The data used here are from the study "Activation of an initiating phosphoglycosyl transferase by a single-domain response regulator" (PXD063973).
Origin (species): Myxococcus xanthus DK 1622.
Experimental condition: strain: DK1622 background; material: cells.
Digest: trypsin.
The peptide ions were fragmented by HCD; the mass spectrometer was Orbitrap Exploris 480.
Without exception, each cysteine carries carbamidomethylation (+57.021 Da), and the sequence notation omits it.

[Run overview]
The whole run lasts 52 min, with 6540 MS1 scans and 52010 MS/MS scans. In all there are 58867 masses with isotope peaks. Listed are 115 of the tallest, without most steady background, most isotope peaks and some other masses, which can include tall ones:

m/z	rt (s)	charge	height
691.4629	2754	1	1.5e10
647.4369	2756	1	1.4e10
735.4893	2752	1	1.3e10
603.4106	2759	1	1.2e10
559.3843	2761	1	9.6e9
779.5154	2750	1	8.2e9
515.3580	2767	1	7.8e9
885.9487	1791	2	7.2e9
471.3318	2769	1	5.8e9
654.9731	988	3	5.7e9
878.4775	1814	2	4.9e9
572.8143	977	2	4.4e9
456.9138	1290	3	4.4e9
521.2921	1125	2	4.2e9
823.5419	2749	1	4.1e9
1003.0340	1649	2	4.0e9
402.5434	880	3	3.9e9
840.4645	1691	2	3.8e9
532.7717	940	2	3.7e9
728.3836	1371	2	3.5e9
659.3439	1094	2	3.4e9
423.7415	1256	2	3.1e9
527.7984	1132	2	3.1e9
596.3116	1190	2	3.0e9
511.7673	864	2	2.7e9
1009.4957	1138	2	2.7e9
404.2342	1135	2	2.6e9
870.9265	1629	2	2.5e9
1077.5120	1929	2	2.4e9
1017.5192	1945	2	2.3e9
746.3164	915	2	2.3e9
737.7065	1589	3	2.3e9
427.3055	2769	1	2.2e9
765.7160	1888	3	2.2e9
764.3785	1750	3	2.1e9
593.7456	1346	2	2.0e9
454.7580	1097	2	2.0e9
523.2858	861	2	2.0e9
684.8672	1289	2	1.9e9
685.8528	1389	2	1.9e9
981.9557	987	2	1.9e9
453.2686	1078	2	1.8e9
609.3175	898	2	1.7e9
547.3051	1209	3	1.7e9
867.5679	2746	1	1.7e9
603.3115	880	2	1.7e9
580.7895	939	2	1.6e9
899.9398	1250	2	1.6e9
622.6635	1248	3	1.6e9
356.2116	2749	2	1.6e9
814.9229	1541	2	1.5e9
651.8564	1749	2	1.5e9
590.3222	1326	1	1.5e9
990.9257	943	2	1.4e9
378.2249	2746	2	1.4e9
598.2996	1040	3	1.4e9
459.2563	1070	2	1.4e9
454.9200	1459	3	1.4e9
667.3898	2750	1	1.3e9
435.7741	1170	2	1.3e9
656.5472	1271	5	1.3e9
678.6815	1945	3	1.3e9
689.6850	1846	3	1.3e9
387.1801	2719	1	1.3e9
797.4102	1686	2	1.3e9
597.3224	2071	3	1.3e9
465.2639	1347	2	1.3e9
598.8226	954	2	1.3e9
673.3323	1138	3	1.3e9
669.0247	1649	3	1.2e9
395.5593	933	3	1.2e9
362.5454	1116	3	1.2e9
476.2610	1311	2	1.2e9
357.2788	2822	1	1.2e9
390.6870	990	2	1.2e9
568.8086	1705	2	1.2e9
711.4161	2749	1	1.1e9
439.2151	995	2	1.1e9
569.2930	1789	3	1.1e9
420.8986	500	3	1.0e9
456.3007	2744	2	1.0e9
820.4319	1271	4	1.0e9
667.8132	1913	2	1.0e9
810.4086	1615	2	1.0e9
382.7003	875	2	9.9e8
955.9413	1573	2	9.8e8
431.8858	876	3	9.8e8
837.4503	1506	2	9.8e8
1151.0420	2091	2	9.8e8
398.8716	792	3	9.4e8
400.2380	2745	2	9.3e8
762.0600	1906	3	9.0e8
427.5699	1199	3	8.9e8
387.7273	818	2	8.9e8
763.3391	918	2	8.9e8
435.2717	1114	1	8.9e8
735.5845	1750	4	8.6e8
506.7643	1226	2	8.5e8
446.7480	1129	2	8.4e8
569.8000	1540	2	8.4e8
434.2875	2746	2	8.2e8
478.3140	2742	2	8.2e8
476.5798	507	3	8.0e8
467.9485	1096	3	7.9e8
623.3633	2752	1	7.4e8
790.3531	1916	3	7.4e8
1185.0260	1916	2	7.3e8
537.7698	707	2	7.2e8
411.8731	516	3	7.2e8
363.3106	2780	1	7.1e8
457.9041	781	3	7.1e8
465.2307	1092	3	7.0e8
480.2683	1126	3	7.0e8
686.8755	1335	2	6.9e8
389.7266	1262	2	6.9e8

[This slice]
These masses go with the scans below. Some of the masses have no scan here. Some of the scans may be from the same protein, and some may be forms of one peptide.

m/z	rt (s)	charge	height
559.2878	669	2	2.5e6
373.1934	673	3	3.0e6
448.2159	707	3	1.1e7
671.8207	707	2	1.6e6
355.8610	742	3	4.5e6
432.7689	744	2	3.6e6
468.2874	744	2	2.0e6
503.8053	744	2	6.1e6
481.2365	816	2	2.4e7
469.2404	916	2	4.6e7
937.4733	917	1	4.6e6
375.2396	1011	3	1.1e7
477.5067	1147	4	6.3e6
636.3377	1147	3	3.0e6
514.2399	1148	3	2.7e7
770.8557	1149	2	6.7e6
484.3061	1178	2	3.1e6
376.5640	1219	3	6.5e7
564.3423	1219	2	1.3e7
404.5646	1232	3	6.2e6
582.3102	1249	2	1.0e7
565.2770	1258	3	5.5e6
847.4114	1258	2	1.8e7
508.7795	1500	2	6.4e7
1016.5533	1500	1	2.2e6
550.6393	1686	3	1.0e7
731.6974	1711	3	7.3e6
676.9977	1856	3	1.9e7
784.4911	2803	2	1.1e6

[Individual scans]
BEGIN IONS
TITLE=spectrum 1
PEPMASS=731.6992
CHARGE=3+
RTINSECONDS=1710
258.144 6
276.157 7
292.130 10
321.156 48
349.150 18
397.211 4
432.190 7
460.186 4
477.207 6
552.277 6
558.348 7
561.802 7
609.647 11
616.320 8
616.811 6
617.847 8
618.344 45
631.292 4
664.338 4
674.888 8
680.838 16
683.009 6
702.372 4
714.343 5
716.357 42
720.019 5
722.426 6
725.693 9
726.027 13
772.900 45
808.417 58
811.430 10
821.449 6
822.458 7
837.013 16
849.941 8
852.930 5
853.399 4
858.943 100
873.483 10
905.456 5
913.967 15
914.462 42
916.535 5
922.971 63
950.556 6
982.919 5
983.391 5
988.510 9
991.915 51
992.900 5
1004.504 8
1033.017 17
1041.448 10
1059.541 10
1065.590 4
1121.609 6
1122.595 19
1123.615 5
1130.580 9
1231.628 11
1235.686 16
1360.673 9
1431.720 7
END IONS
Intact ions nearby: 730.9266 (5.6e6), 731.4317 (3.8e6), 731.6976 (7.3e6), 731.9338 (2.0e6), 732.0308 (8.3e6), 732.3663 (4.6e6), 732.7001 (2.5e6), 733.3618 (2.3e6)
Candidate sequences: {"GAGYQTALAETAADAQRELEK": "99%"}
Protein: Adventurous-gliding motility protein Z (aglZ, Q1D823)
Peak labels:
mz,ion
276.16,y2 +EK
873.48,y7
988.51,y8 +D
1059.54,y9 +A
1130.58,y10 +A
1231.63,y11 +T
616.32,y11 2+
1360.67,y12 +E
680.84,y12 2+
1431.72,y13 +A
716.36,y13 2+
772.90,y14 2+ +L
808.42,y15 2+ +A
858.94,y16 2+ +T
922.97,y17 2+ +Q
1004.50,y18 2+ +Y
1033.02,y19 2+ +G
349.15,b4
477.21,b5 +Q
258.14,y2-H2O
849.94,y16-H2O 2+
913.97,y17-H2O 2+
914.46,y17-NH3 2+
460.19,b5-NH3
631.29,b7-H2O
321.16,a4
725.69,parent-H2O 3+
726.03,parent-NH3 3+
292.13,int YQ

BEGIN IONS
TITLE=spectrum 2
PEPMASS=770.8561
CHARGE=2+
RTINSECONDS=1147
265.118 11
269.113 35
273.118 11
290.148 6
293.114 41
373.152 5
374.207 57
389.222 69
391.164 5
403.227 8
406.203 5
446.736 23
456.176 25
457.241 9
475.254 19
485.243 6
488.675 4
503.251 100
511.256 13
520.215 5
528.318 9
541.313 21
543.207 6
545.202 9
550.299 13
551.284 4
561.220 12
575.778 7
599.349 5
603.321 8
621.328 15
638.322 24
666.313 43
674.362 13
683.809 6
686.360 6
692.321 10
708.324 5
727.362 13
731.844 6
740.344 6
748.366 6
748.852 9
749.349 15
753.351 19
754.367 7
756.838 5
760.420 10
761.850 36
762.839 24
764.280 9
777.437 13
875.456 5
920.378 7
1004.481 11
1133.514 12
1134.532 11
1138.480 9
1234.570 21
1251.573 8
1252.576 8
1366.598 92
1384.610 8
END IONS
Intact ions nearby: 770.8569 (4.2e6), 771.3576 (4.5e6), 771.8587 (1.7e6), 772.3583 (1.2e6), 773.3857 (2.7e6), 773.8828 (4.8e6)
Candidate sequences: {"SAMTEEDRAFLDR": "99%"}
Protein: Adventurous-gliding motility protein Z (aglZ, Q1D823)
Peak labels:
mz,ion
290.15,y2 +DR
403.23,y3 +L
550.30,y4 +F
621.33,y5 +A
777.44,y6 +R
389.22,y6 2+
446.74,y7 2+ +D
511.26,y8 2+ +E
575.78,y9 2+ +E
391.16,b4
520.22,b5 +E
764.28,b7 +ED
920.38,b8 +R
1138.48,b10 +AF
1251.57,b11 +L
1366.60,b12 +D
683.81,b12 2+
273.12,y2-NH3
603.32,y5-H2O
760.42,y6-NH3
1004.48,y8-NH3
1133.51,y9-NH3
1234.57,y10-NH3
373.15,b4-H2O
761.85,parent-H2O 2+
1252.58,b11 13C

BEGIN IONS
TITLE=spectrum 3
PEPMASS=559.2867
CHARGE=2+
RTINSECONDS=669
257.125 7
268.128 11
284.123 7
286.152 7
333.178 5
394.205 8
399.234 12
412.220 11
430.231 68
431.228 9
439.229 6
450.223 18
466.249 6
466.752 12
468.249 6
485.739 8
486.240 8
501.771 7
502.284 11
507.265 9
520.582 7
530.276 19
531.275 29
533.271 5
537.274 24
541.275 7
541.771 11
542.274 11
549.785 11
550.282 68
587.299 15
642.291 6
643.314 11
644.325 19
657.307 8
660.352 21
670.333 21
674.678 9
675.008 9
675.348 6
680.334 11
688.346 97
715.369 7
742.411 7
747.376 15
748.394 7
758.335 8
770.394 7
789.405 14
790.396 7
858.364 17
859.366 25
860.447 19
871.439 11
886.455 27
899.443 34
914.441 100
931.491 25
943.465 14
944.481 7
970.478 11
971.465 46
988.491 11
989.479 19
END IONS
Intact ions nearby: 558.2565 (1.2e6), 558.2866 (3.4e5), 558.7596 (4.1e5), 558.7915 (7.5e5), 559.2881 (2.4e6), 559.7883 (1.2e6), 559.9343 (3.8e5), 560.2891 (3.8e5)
Candidate sequences: {"RELMGTPEGK": "99%"}
Protein: Adventurous-gliding motility protein Z (aglZ, Q1D823)
Peak labels:
mz,ion
333.18,y3 +EGK
430.23,y4 +P
531.28,y5 +T
286.15,b2 +RE
399.23,b3 +L
530.28,b4 +M
587.30,b5 +G
688.35,b6 +T
914.44,b8 +PE
971.47,b9 +G
486.24,b9 2+
412.22,y4-H2O
943.47,y9-H2O
670.33,b6-H2O
502.28,a4
660.35,a6
550.28,parent-H2O 2+
284.12,int PEG

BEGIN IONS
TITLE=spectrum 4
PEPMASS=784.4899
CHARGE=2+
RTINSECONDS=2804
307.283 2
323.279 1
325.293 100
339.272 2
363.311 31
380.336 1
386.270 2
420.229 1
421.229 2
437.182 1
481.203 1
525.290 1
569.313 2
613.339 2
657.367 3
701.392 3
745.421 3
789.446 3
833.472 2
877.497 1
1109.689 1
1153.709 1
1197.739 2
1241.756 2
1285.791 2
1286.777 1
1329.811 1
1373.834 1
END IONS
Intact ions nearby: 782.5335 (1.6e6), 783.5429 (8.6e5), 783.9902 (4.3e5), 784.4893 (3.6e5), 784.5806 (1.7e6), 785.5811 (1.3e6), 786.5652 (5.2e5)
Candidate sequences: unassigned

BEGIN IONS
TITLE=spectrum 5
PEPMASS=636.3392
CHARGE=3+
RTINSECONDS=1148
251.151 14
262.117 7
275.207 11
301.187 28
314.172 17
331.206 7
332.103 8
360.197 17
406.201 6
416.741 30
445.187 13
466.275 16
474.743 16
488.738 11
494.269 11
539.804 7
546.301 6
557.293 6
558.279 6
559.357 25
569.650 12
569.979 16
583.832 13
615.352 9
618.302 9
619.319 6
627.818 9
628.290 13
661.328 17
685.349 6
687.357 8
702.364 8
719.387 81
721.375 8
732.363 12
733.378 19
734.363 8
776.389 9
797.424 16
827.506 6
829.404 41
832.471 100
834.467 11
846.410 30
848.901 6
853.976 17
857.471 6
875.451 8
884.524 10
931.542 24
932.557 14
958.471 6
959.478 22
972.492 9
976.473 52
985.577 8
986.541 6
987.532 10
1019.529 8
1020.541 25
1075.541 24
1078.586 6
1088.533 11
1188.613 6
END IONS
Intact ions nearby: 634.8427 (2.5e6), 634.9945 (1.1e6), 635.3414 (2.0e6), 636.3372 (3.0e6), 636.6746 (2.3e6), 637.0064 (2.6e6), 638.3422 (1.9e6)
Candidate sequences: {"AELKDQSGFVLCGNIKK": "99%"}
Protein: Adventurous-gliding motility protein Z (aglZ, Q1D823)
Peak labels:
mz,ion
275.21,y2 +KK
559.36,y5 +GNI
719.39,y6 +C
360.20,y6 2+
832.47,y7 +L
416.74,y7 2+
931.54,y8 +V
466.28,y8 2+
539.80,y9 2+ +F
733.38,y13 2+
797.42,y14 2+ +K
853.98,y15 2+ +L
569.65,y15 3+
314.17,b3 +AEL
557.29,b5 +KD
685.35,b6 +Q
829.40,b8 +SG
976.47,b9 +F
488.74,b9 2+
1075.54,b10 +V
1188.61,b11 +L
702.36,y6-NH3
406.20,b8-H2O 2+
958.47,b9-H2O
332.10,int CGN
445.19,int LCGN
569.98,y15 3+ 13C

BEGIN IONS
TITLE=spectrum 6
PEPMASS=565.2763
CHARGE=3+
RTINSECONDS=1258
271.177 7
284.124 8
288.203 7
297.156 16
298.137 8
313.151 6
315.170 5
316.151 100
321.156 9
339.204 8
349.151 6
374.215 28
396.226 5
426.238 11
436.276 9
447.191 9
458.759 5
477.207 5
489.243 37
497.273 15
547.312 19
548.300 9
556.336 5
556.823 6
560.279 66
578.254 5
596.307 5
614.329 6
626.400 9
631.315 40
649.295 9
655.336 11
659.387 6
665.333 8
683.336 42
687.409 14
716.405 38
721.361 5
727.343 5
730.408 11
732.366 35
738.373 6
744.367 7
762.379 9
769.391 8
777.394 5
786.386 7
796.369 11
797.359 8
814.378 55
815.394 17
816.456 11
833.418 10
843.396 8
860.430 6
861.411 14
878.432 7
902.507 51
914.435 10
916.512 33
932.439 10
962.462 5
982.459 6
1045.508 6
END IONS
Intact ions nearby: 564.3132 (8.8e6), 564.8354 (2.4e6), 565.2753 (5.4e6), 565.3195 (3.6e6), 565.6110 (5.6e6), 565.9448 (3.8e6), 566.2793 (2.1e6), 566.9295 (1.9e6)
Compared with scan 1, this peptide measures about 499.27 Da lighter. Shared peaks include scan 1's b4 and b5. Shifted by that mass: scan 1's y7 to 374.22 (y3 here), y8 to 489.24 (y4 here), y9 to 560.28 (y5 here), y10 to 631.32 (y6 here), y11 to 732.37 (y7 here).
Candidate sequences: {"GAGYQTALAETAADAQR": "99%"}
Protein: Adventurous-gliding motility protein Z (aglZ, Q1D823)
Peak labels:
mz,ion
374.22,y3 +AQR
489.24,y4 +D
560.28,y5 +A
631.32,y6 +A
732.37,y7 +T
861.41,y8 +E
932.44,y9 +A
349.15,b4
477.21,b5 +Q
578.25,b6 +T
649.30,b7 +A
762.38,b8 +L
833.42,b9 +A
962.46,b10 +E
843.40,y8-H2O
914.44,y9-H2O
744.37,b8-H2O
815.39,b9-H2O
321.16,a4

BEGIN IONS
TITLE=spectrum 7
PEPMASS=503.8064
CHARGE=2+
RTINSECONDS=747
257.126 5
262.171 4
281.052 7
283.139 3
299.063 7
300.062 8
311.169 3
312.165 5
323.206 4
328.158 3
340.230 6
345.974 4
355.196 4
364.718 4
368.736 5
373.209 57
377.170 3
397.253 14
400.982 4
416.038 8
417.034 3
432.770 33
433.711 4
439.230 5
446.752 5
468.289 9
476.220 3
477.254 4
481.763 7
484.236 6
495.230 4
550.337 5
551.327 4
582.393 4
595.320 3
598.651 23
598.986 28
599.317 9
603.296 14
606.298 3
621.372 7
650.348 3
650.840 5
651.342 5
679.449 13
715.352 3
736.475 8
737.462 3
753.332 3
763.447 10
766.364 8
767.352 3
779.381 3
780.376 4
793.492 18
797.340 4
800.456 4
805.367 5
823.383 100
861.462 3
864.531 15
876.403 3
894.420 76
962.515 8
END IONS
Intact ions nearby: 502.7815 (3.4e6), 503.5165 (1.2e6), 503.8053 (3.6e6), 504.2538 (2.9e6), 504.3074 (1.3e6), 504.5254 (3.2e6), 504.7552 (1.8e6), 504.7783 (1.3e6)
Candidate sequences: {"AAAGGPPKLPK": "99%"}
Protein: Adventurous-gliding motility protein Z (aglZ, Q1D823)
Peak labels:
mz,ion
582.39,y5
679.45,y6 +P
340.23,y6 2+
736.48,y7 +G
368.74,y7 2+
793.49,y8 +G
397.25,y8 2+
864.53,y9 +A
432.77,y9 2+
468.29,y10 2+ +A
328.16,b5
763.45,b9
257.13,int AAGG
283.14,int AGGP
323.21,int PPK
Further peaks fit a co-eluting peptide: IAGYTEPEK (2+), giving y3 373.21, y5 603.30, y6 766.36, y7 823.38, y8 894.42

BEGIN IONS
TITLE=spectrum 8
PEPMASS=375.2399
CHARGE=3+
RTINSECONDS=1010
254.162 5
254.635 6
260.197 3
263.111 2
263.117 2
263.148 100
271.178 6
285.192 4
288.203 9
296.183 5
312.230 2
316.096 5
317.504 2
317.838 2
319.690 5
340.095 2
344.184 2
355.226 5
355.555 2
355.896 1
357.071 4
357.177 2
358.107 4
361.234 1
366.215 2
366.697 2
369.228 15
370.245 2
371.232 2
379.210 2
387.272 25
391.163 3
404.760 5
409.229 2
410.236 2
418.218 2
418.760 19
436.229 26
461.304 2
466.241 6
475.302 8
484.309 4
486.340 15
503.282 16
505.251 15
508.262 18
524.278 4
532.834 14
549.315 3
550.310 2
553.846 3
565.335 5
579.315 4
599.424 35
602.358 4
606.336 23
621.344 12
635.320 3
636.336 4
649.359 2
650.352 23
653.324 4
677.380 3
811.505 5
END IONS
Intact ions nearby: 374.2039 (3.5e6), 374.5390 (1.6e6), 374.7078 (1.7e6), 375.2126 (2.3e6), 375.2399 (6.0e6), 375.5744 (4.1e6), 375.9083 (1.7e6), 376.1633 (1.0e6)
Candidate sequences: {"RRPDLVVLR": "99%"}
Protein: Adventurous-gliding motility protein Z (aglZ, Q1D823)
Peak labels:
mz,ion
288.20,y2 +LR
387.27,y3 +V
486.34,y4 +V
599.42,y5 +L
811.51,y7 +PD
484.31,y8 2+ +R
263.15,b4 2+
319.69,b5 2+ +L
369.23,b6 2+ +V
418.76,b7 2+ +V
475.30,b8 2+ +L
271.18,y2-NH3
370.25,y3-NH3
296.18,b2-NH3
508.26,b4-NH3
254.64,b4-NH3 2+
621.34,b5-NH3
254.16,int RP
312.23,int LVV

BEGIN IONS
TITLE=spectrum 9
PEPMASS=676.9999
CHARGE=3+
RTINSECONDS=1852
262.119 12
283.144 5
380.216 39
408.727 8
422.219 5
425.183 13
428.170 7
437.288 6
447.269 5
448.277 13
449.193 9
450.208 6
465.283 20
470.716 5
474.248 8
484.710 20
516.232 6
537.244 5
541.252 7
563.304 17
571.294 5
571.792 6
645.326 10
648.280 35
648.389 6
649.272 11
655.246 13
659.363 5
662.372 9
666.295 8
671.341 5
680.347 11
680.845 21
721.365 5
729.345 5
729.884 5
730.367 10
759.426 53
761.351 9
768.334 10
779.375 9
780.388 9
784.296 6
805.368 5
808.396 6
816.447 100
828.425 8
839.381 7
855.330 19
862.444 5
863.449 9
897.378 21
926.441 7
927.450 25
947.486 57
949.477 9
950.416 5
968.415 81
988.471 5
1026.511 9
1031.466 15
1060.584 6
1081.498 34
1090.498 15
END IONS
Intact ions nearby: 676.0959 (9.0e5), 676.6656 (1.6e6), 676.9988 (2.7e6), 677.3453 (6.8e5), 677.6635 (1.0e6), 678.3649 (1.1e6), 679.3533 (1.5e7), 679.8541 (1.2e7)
Candidate sequences: {"ICHDELEALMGPVDTSLK selected as M+1": "90%"}
Protein: Signal recognition particle protein (ffh, Q1D2W0)
Peak labels:
mz,ion
448.28,y4
563.30,y5 +D
662.37,y6 +V
759.43,y7 +P
380.22,y7 2+
816.45,y8 +G
408.73,y8 2+
947.49,y9 +M
474.25,y9 2+
655.25,b5
768.33,b6 +L
897.38,b7 +E
449.19,b7 2+
968.42,b8 +A
484.71,b8 2+
1081.50,b9 +L
541.25,b9 2+
Further peaks fit a co-eluting peptide: NFYFLEM[Oxidation]NTR (2+), giving b2 262.12, b3 425.18, y4 537.24, y6 779.38, y7 926.44

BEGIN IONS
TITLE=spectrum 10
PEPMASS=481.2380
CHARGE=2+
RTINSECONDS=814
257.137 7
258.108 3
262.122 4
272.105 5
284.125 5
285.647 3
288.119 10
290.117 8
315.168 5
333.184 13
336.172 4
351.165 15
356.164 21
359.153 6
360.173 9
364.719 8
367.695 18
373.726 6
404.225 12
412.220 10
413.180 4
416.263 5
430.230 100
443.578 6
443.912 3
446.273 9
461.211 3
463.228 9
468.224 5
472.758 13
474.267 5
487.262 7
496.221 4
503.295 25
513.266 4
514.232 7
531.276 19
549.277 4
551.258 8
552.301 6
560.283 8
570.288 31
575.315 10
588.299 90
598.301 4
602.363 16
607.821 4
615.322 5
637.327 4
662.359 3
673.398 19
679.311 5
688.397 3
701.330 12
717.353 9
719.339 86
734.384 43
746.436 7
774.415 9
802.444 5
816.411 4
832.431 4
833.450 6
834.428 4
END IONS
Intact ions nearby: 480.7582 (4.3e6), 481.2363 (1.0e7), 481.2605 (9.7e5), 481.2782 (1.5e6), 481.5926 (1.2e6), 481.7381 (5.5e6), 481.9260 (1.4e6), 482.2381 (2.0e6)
Candidate sequences: {"ELMGTPEGK": "95%"}
Protein: Adventurous-gliding motility protein Z (aglZ, Q1D823)
Peak labels:
mz,ion
430.23,y4
531.28,y5 +T
588.30,y6 +G
719.34,y7 +M
360.17,y7 2+
832.43,y8 +L
315.17,y3-H2O
412.22,y4-H2O
513.27,y5-H2O
257.14,y5-H2O 2+
570.29,y6-H2O
285.65,y6-H2O 2+
701.33,y7-H2O
351.17,y7-H2O 2+
356.16,b3-H2O
514.23,b5-H2O
272.11,int MGT-H2O
284.13,int PEG
290.12,int MGT
Further peaks fit a co-eluting peptide: TGEAVSGALR (2+), giving b3 288.12, y4 416.26, y5 503.30, y6 602.36, y7 673.40, y8 802.44

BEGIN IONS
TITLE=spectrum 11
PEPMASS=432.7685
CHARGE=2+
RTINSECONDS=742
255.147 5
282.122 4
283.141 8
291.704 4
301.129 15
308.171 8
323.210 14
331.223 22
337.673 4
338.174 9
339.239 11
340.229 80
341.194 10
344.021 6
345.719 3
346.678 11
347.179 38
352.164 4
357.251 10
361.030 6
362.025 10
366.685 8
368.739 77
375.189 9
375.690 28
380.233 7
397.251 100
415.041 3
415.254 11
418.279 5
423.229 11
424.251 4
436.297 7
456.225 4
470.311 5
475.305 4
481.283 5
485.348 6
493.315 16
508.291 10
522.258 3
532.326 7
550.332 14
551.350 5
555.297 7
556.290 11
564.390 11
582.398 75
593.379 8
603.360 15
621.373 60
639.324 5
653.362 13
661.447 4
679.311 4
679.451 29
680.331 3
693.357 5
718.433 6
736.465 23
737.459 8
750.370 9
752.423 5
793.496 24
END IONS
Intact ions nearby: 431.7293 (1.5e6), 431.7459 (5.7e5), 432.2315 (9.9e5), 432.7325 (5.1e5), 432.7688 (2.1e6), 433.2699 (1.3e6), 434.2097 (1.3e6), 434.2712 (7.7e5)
Compared with scan 7, this peptide measures about 142.08 Da lighter. The two peak together, so the shorter may have broken off the longer in the ion source. The peaks in common include that scan's y5, y6, y6 2+, y7, y7 2+, y8 and y8 2+. Moved by the same mass: scan 7's b9 to 621.37 (b7 here).
Candidate sequences: {"AGGPPKLPK": "99%"}
Protein: Adventurous-gliding motility protein Z (aglZ, Q1D823)
Peak labels:
mz,ion
357.25,y3 +LPK
485.35,y4 +K
582.40,y5 +P
291.70,y5 2+
679.45,y6 +P
340.23,y6 2+
736.47,y7 +G
368.74,y7 2+
793.50,y8 +G
397.25,y8 2+
283.14,b4
508.29,b6 +PK
621.37,b7 +L
718.43,b8 +P
339.24,y3-H2O
603.36,b7-H2O
255.15,a4
593.38,a7
424.25,parent-NH3 2+
323.21,int PPK
380.23,int GPPK

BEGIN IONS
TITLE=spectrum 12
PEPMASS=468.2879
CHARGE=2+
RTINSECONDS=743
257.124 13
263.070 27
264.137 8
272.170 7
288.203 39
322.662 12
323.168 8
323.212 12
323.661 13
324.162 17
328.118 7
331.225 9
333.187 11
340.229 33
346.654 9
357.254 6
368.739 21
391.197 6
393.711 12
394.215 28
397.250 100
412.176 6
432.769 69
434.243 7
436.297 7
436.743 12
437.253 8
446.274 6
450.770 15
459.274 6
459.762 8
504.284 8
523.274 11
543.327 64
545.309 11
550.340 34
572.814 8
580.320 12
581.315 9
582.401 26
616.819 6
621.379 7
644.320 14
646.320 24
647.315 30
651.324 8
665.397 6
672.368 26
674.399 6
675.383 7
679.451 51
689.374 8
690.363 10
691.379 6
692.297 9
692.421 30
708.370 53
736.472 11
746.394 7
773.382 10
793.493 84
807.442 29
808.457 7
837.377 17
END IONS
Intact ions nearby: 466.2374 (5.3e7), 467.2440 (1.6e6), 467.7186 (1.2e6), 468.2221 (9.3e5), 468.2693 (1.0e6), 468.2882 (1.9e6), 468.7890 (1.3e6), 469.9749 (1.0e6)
Compared with scan 7, the neutral mass is about 71.04 Da lighter. The two peak together, so the shorter may have broken off the longer in the ion source. The peaks in common include that scan's y5, y6, y6 2+, y7, y7 2+, y8, y8 2+ and y9 2+. Moved by the same mass: scan 7's b5 to 257.12 (b4 here).
Candidate sequences: {"AAGGPPKLPK": "99%"}
Protein: Adventurous-gliding motility protein Z (aglZ, Q1D823)
Peak labels:
mz,ion
357.25,y3 +LPK
582.40,y5 +PK
679.45,y6 +P
340.23,y6 2+
736.47,y7 +G
368.74,y7 2+
793.49,y8 +G
397.25,y8 2+
432.77,y9 2+ +A
257.12,b4
674.40,b8-H2O
675.38,b8-NH3

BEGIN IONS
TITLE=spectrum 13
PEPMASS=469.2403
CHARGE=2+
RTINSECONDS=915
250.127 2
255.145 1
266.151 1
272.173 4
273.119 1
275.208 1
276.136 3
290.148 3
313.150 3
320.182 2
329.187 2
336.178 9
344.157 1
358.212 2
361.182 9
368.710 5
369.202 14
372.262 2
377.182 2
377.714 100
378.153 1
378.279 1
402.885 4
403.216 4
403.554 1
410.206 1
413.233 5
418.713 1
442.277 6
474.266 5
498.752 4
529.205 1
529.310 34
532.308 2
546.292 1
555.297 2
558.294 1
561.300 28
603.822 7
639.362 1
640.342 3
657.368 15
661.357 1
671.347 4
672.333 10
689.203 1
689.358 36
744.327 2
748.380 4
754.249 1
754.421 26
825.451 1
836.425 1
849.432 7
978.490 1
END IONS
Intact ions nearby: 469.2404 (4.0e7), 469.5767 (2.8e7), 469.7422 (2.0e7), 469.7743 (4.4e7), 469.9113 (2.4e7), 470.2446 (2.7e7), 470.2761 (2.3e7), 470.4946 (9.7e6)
Candidate sequences: {"TFQSIADR": "99%"}
Protein: Adventurous-gliding motility protein Z (aglZ, Q1D823)
Peak labels:
mz,ion
290.15,y2 +DR
361.18,y3 +A
474.27,y4 +I
561.30,y5 +S
689.36,y6 +Q
836.43,y7 +F
418.71,y7 2+
377.18,b3 +TFQ
273.12,y2-NH3
344.16,y3-NH3
671.35,y6-H2O
672.33,y6-NH3
336.18,y6-H2O 2+
410.21,y7-NH3 2+
Further peaks fit a co-eluting peptide: LAPQSGLPR (2+), giving y2 272.17, y4 442.28, y5 529.31, y6 657.37, y7 754.42

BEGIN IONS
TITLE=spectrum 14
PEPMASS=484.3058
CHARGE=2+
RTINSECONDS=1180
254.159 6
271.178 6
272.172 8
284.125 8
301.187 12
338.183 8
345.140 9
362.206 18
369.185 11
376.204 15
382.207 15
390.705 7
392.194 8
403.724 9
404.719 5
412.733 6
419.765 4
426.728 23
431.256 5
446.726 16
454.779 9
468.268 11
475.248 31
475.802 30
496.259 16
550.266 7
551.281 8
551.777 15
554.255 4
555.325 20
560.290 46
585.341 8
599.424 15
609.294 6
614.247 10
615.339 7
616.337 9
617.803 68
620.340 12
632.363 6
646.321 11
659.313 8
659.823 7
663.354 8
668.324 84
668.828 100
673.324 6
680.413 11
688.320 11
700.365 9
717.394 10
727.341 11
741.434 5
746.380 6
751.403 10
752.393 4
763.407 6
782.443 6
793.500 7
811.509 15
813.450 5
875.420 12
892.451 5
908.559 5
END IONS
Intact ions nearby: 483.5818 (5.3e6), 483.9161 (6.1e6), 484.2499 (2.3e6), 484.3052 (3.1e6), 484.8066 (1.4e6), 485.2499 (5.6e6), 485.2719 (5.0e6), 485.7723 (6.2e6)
Candidate sequences: {"RPDLVVLR": "90%"}
Protein: Adventurous-gliding motility protein Z (aglZ, Q1D823)
Peak labels:
mz,ion
599.42,y5
811.51,y7 +PD
254.16,b2 +RP
369.19,b3 +D
680.41,b6 +LVV
793.50,b7 +L
271.18,y2-NH3
Further peaks fit a co-eluting peptide: GVLDGGGLPGK (2+), giving y3 301.19, y7 585.34, y8 700.37, y9 813.45

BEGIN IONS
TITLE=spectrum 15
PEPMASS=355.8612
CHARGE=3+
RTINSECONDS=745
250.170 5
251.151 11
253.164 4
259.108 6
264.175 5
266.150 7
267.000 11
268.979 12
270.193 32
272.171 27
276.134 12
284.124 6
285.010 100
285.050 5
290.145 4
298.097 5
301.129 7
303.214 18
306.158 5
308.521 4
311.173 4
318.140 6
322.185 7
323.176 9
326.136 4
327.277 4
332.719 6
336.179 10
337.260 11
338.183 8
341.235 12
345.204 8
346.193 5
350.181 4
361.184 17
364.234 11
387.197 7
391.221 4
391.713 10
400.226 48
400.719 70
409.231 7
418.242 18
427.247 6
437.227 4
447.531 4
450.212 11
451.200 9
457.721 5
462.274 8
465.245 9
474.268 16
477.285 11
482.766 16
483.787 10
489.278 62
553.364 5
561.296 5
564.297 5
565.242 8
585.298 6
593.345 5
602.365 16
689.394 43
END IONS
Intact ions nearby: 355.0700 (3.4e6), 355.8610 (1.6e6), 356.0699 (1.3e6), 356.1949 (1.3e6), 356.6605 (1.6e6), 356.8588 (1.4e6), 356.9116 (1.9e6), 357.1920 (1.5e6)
Relative to scan 13, the neutral mass is about 128.10 Da heavier. Moved by the same mass, divided by the ion's charge: scan 13's y2 to 418.24 (y3 here), y3 to 489.28 (y4 here), y4 to 602.37 (y5 here), y5 to 689.39 (y6 here), y7 2+ to 482.77 (y8 2+ here).
Candidate sequences: {"TFQSIADRK": "99%"}
Protein: Adventurous-gliding motility protein Z (aglZ, Q1D823)
Peak labels:
mz,ion
303.21,y2 +RK
418.24,y3 +D
489.28,y4 +A
602.37,y5 +I
689.39,y6 +S
345.20,y6 2+
409.23,y7 2+ +Q
482.77,y8 2+ +F
400.23,y3-H2O
400.72,y7-NH3 2+

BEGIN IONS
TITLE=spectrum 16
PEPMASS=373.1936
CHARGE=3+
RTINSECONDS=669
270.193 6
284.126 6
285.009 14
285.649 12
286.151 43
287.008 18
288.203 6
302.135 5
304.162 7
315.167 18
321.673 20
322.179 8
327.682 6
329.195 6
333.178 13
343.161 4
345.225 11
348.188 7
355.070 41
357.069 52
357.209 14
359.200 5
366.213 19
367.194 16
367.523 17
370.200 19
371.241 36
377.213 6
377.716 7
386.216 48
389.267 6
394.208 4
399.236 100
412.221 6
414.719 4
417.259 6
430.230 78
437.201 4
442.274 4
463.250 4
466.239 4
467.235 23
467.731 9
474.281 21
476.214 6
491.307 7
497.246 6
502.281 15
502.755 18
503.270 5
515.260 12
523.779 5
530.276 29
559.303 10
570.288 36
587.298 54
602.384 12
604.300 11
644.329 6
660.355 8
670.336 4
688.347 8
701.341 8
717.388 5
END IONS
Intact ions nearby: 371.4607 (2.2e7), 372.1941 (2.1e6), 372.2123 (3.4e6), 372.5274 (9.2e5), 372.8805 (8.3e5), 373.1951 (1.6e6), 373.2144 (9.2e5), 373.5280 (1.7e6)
The same neutral mass as scan 3, in a different charge state and at about the same time. The peaks in common include scan 3's b2, b3, b4, b5, b6, y3 and y4.
Candidate sequences: {"RELMGTPEGK": "99%"}
Protein: Adventurous-gliding motility protein Z (aglZ, Q1D823)
Peak labels:
mz,ion
333.18,y3 +EGK
430.23,y4 +P
286.15,b2 +RE
399.24,b3 +L
530.28,b4 +M
587.30,b5 +G
688.35,b6 +T
315.17,y3-H2O
412.22,y4-H2O
570.29,y6-H2O
285.65,y6-H2O 2+
670.34,b6-H2O
371.24,a3
502.28,a4
559.30,a5
660.36,a6
367.19,parent-H2O 3+
367.52,parent-NH3 3+
284.13,int PEG
Further peaks fit a co-eluting peptide: RLFGKEPNR (3+), giving b2 270.19, y3 386.22, b3 417.26, b4 474.28, y4 515.26

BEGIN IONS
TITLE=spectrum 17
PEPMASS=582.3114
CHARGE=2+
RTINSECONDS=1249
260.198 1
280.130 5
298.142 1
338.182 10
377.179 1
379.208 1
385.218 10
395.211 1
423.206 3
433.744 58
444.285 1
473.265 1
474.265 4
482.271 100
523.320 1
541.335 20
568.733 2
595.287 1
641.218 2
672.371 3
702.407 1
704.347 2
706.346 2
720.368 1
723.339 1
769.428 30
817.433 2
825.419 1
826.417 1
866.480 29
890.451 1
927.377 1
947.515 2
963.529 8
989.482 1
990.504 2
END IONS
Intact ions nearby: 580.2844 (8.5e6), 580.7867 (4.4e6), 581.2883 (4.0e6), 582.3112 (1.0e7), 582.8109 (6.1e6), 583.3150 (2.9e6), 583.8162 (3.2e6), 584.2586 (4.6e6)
Candidate sequences: {"EAPPPMPPSLK": "99%"}
Protein: Adventurous-gliding motility protein Z (aglZ, Q1D823)
Peak labels:
mz,ion
260.20,y2 +LK
444.29,y4 +PS
541.34,y5 +P
672.37,y6 +M
769.43,y7 +P
385.22,y7 2+
866.48,y8 +P
433.74,y8 2+
963.53,y9 +P
482.27,y9 2+
298.14,b3 +EAP
523.32,y5-H2O
473.27,y9-H2O 2+
280.13,b3-H2O
377.18,b4-H2O
423.21,int PPPM

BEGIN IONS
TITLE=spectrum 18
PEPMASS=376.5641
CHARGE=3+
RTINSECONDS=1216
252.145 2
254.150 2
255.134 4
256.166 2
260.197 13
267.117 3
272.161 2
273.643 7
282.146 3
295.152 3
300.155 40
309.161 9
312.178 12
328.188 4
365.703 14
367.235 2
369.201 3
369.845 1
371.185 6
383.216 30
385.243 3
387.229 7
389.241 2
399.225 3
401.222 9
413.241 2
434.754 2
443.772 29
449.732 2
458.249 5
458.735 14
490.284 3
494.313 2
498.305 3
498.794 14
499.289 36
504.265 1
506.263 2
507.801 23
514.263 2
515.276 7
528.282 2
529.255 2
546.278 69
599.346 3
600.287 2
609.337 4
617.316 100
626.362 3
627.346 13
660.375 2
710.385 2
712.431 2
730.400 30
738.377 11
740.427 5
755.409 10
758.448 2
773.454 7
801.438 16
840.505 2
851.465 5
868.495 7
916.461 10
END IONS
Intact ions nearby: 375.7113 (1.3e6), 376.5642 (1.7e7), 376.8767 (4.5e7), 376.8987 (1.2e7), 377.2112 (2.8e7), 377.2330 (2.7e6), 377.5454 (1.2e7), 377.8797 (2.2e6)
Candidate sequences: {"IQILRDELK": "99%"}
Protein: Adventurous-gliding motility protein Z (aglZ, Q1D823)
Peak labels:
mz,ion
260.20,y2 +LK
389.24,y3 +E
504.27,y4 +D
660.38,y5 +R
773.45,y6 +L
387.23,y6 2+
443.77,y7 2+ +I
507.80,y8 2+ +Q
868.50,b7
434.75,b7 2+
498.79,y8-H2O 2+
499.29,y8-NH3 2+
851.47,b7-NH3
498.31,int ILRD
514.26,int LRDE
Further peaks fit a co-eluting peptide: VLDALAYAHR (3+), giving y2 312.18, b3 328.19, y3 383.22, b4 399.23, y4 546.28, y5 617.32, y6 730.40, y7 801.44, y8 916.46

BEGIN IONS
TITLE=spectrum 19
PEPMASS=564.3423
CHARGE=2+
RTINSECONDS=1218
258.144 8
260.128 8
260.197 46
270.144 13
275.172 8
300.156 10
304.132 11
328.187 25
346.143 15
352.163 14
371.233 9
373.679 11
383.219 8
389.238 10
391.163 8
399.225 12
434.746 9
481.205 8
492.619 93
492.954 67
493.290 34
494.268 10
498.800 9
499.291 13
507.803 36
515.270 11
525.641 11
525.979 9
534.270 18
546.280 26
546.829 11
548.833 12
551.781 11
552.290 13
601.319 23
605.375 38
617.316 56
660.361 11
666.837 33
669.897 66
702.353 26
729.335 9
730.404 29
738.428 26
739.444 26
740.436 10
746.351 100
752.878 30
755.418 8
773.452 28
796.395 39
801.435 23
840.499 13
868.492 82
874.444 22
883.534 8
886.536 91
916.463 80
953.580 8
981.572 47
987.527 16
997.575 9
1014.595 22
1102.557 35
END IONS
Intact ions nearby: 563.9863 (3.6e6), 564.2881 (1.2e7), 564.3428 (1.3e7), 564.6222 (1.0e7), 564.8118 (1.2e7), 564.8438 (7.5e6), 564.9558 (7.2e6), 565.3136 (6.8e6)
The same neutral mass as scan 18, at another charge and at about the same time. Recurring here: scan 18's b7, b7 2+, y2, y3, y5, y6 and y8 2+.
Candidate sequences: {"IQILRDELK": "99%"}
Protein: Adventurous-gliding motility protein Z (aglZ, Q1D823)
Peak labels:
mz,ion
260.20,y2 +LK
389.24,y3 +E
660.36,y5 +RD
773.45,y6 +L
886.54,y7 +I
1014.60,y8 +Q
507.80,y8 2+
739.44,b6
868.49,b7 +E
434.75,b7 2+
981.57,b8 +L
371.23,y3-H2O
997.58,y8-NH3
498.80,y8-H2O 2+
499.29,y8-NH3 2+
840.50,a7
953.58,a8
Further peaks fit a co-eluting peptide: VSTAMVDLKPDMQQK (3+), giving y2 275.17, y4 534.27, y6 746.35, y7 874.44, y8 987.53, y9 1102.56

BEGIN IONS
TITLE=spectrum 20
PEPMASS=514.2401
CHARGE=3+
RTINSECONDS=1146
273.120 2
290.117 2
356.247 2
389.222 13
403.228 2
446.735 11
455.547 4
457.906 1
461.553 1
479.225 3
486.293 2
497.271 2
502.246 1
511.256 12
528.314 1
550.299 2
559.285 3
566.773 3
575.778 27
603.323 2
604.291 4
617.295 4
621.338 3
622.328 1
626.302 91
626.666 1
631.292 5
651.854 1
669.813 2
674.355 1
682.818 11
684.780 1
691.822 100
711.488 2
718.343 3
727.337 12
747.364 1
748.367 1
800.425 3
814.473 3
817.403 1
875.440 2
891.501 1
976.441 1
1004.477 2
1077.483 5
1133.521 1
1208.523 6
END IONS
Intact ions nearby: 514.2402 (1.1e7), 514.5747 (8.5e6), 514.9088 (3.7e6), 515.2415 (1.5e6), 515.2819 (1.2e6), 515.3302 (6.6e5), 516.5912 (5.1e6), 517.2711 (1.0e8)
Same neutral mass as scan 2, at another charge and at about the same time. Recurring here: scan 2's y3, y4, y5, y6 2+, y7 2+, y8 2+ and y9 2+.
Candidate sequences: {"SAMTEEDRAFLDR": "99%"}
Protein: Adventurous-gliding motility protein Z (aglZ, Q1D823)
Peak labels:
mz,ion
403.23,y3 +LDR
550.30,y4 +F
621.34,y5 +A
389.22,y6 2+ +R
446.74,y7 2+ +D
511.26,y8 2+ +E
575.78,y9 2+ +E
626.30,y10 2+ +T
691.82,y11 2+ +M
461.55,y11 3+
727.34,y12 2+ +A
290.12,b3 +SAM
273.12,y2-NH3
603.32,y5-H2O
875.44,y7-NH3
1004.48,y8-NH3
502.25,y8-H2O 2+
1133.52,y9-NH3
566.77,y9-H2O 2+
617.30,y10-H2O 2+
682.82,y11-H2O 2+

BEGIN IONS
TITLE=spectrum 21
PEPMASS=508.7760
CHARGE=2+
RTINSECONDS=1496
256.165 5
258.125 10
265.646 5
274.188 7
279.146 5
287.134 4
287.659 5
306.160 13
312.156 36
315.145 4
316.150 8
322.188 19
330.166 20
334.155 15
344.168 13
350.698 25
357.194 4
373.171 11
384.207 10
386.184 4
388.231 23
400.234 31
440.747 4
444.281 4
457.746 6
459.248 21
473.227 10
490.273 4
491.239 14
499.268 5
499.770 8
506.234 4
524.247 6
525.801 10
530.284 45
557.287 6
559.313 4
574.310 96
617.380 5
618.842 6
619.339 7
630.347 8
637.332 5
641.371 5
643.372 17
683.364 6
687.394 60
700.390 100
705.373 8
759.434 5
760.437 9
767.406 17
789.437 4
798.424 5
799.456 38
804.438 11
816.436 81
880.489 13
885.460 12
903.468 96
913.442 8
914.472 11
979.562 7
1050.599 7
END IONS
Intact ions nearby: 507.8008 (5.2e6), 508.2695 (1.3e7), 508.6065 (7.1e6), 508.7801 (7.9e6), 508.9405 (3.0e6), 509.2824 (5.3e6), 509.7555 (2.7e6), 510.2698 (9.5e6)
Candidate sequences: {"LSEIWNVR": "90%"}
Protein: Adventurous-gliding motility protein Z (aglZ, Q1D823)
Peak labels:
mz,ion
274.19,y2 +VR
388.23,y3 +N
574.31,y4 +W
287.66,y4 2+
687.39,y5 +I
816.44,y6 +E
903.47,y7 +S
330.17,b3 +LSE
557.29,y4-NH3
279.15,y4-NH3 2+
798.42,y6-H2O
885.46,y7-H2O
312.16,b3-H2O
499.77,parent-H2O 2+
Further peaks fit a co-eluting peptide: TGGAWAVIHADSLPK (3+), giving b4 287.13, y4 444.28, y5 559.31, y6 630.35, y7 767.41, y8 880.49, y9 979.56, y10 1050.60

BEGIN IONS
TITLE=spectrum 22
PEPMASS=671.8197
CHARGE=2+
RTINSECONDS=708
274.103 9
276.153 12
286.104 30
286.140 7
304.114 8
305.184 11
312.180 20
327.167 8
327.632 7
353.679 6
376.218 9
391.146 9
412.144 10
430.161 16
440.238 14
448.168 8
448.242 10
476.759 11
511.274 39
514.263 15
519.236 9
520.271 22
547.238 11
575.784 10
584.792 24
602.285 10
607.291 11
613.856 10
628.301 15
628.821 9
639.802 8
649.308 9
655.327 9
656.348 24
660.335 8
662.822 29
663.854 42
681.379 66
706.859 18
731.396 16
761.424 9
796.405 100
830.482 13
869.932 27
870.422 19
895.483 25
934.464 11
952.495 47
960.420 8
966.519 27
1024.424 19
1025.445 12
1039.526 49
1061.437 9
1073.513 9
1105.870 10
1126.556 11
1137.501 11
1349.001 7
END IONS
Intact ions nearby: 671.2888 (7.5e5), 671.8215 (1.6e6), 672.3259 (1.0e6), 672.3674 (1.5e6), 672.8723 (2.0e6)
Candidate sequences: {"SSESGVDGLAQHR": "99%"}
Protein: Adventurous-gliding motility protein Z (aglZ, Q1D823)
Peak labels:
mz,ion
312.18,y2 +HR
440.24,y3 +Q
511.27,y4 +A
681.38,y6 +GL
796.41,y7 +D
895.48,y8 +V
448.24,y8 2+
952.50,y9 +G
476.76,y9 2+
1039.53,y10 +S
520.27,y10 2+
584.79,y11 2+ +E
628.30,y12 2+ +S
304.11,b3 +SSE
391.15,b4 +S
448.17,b5 +G
547.24,b6 +V
575.78,y11-H2O 2+
286.10,b3-H2O
430.16,b5-H2O
662.82,parent-H2O 2+
274.10,int ESG
286.14,int DGL

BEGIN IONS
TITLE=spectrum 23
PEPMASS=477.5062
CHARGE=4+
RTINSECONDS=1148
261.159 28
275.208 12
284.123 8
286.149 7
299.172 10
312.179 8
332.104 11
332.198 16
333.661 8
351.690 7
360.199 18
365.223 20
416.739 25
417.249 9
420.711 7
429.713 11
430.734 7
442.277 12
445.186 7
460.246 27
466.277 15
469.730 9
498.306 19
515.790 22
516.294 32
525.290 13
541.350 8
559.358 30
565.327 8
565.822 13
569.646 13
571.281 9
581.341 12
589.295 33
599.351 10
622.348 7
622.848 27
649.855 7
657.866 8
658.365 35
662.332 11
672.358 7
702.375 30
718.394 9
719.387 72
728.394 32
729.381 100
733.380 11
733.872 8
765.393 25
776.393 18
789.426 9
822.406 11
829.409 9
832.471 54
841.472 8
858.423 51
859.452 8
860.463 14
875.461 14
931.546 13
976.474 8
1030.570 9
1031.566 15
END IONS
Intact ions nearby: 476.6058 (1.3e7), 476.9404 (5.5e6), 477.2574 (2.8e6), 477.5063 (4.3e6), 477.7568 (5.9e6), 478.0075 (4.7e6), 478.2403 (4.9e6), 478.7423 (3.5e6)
Same neutral mass as scan 5, in a different charge state and at about the same time. The peaks in common include scan 5's y6, y6 2+, y7, y7 2+, y8, y8 2+, y13 2+ and y15 3+.
Candidate sequences: {"AELKDQSGFVLCGNIKK": "99%"}
Protein: Adventurous-gliding motility protein Z (aglZ, Q1D823)
Peak labels:
mz,ion
275.21,y2 +KK
559.36,y5 +GNI
719.39,y6 +C
360.20,y6 2+
832.47,y7 +L
416.74,y7 2+
931.55,y8 +V
466.28,y8 2+
733.38,y13 2+
569.65,y15 3+ +LK
829.41,b8
976.47,b9 +F
351.69,y6-NH3 2+
332.10,int CGN
417.25,int GFVL
445.19,int LCGN
Further peaks fit a co-eluting peptide: ERLVTELENQAK (3+), giving b4 498.31, y5 589.30, b5 599.35, y6 702.38, b6 728.39

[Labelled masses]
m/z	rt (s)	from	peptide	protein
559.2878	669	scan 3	RELMGTPEGK	aglZ
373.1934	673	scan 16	RELMGTPEGK	aglZ
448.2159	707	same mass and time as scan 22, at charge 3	SSESGVDGLAQHR	aglZ
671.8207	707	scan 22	SSESGVDGLAQHR	aglZ
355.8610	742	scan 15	TFQSIADRK	aglZ
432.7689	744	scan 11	AGGPPKLPK	aglZ
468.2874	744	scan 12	AAGGPPKLPK	aglZ
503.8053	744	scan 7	AAAGGPPKLPK	aglZ
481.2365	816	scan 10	ELMGTPEGK	aglZ
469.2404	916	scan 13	TFQSIADR	aglZ
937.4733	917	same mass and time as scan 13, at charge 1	TFQSIADR	aglZ
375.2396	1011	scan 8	RRPDLVVLR	aglZ
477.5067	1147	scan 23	AELKDQSGFVLCGNIKK	aglZ
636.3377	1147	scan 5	AELKDQSGFVLCGNIKK	aglZ
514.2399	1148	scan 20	SAMTEEDRAFLDR	aglZ
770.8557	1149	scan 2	SAMTEEDRAFLDR	aglZ
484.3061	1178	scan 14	RPDLVVLR	aglZ
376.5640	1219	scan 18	IQILRDELK	aglZ
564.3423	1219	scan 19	IQILRDELK	aglZ
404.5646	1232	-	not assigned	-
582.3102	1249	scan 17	EAPPPMPPSLK	aglZ
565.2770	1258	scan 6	GAGYQTALAETAADAQR	aglZ
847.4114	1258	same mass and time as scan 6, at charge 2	GAGYQTALAETAADAQR	aglZ
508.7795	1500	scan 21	LSEIWNVR	aglZ
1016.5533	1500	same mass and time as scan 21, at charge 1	LSEIWNVR	aglZ
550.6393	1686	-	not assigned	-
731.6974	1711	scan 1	GAGYQTALAETAADAQRELEK	aglZ
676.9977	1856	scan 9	ICHDELEALMGPVDTSLK selected as M+1	ffh
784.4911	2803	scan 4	not assigned	-

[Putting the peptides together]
- Scans 1, 2, 3, 5, 6, 7, 8, 10, 11, 12, 13, 14, 15, 16, 17, 18, 19, 20, 21, 22 and 23: 17 peptides of Adventurous-gliding motility protein Z (aglZ, Q1D823). These scans cover residues 24-70, 83-95, 142-163, 168-189, 206-224 and 233-240 of its 1395 residues.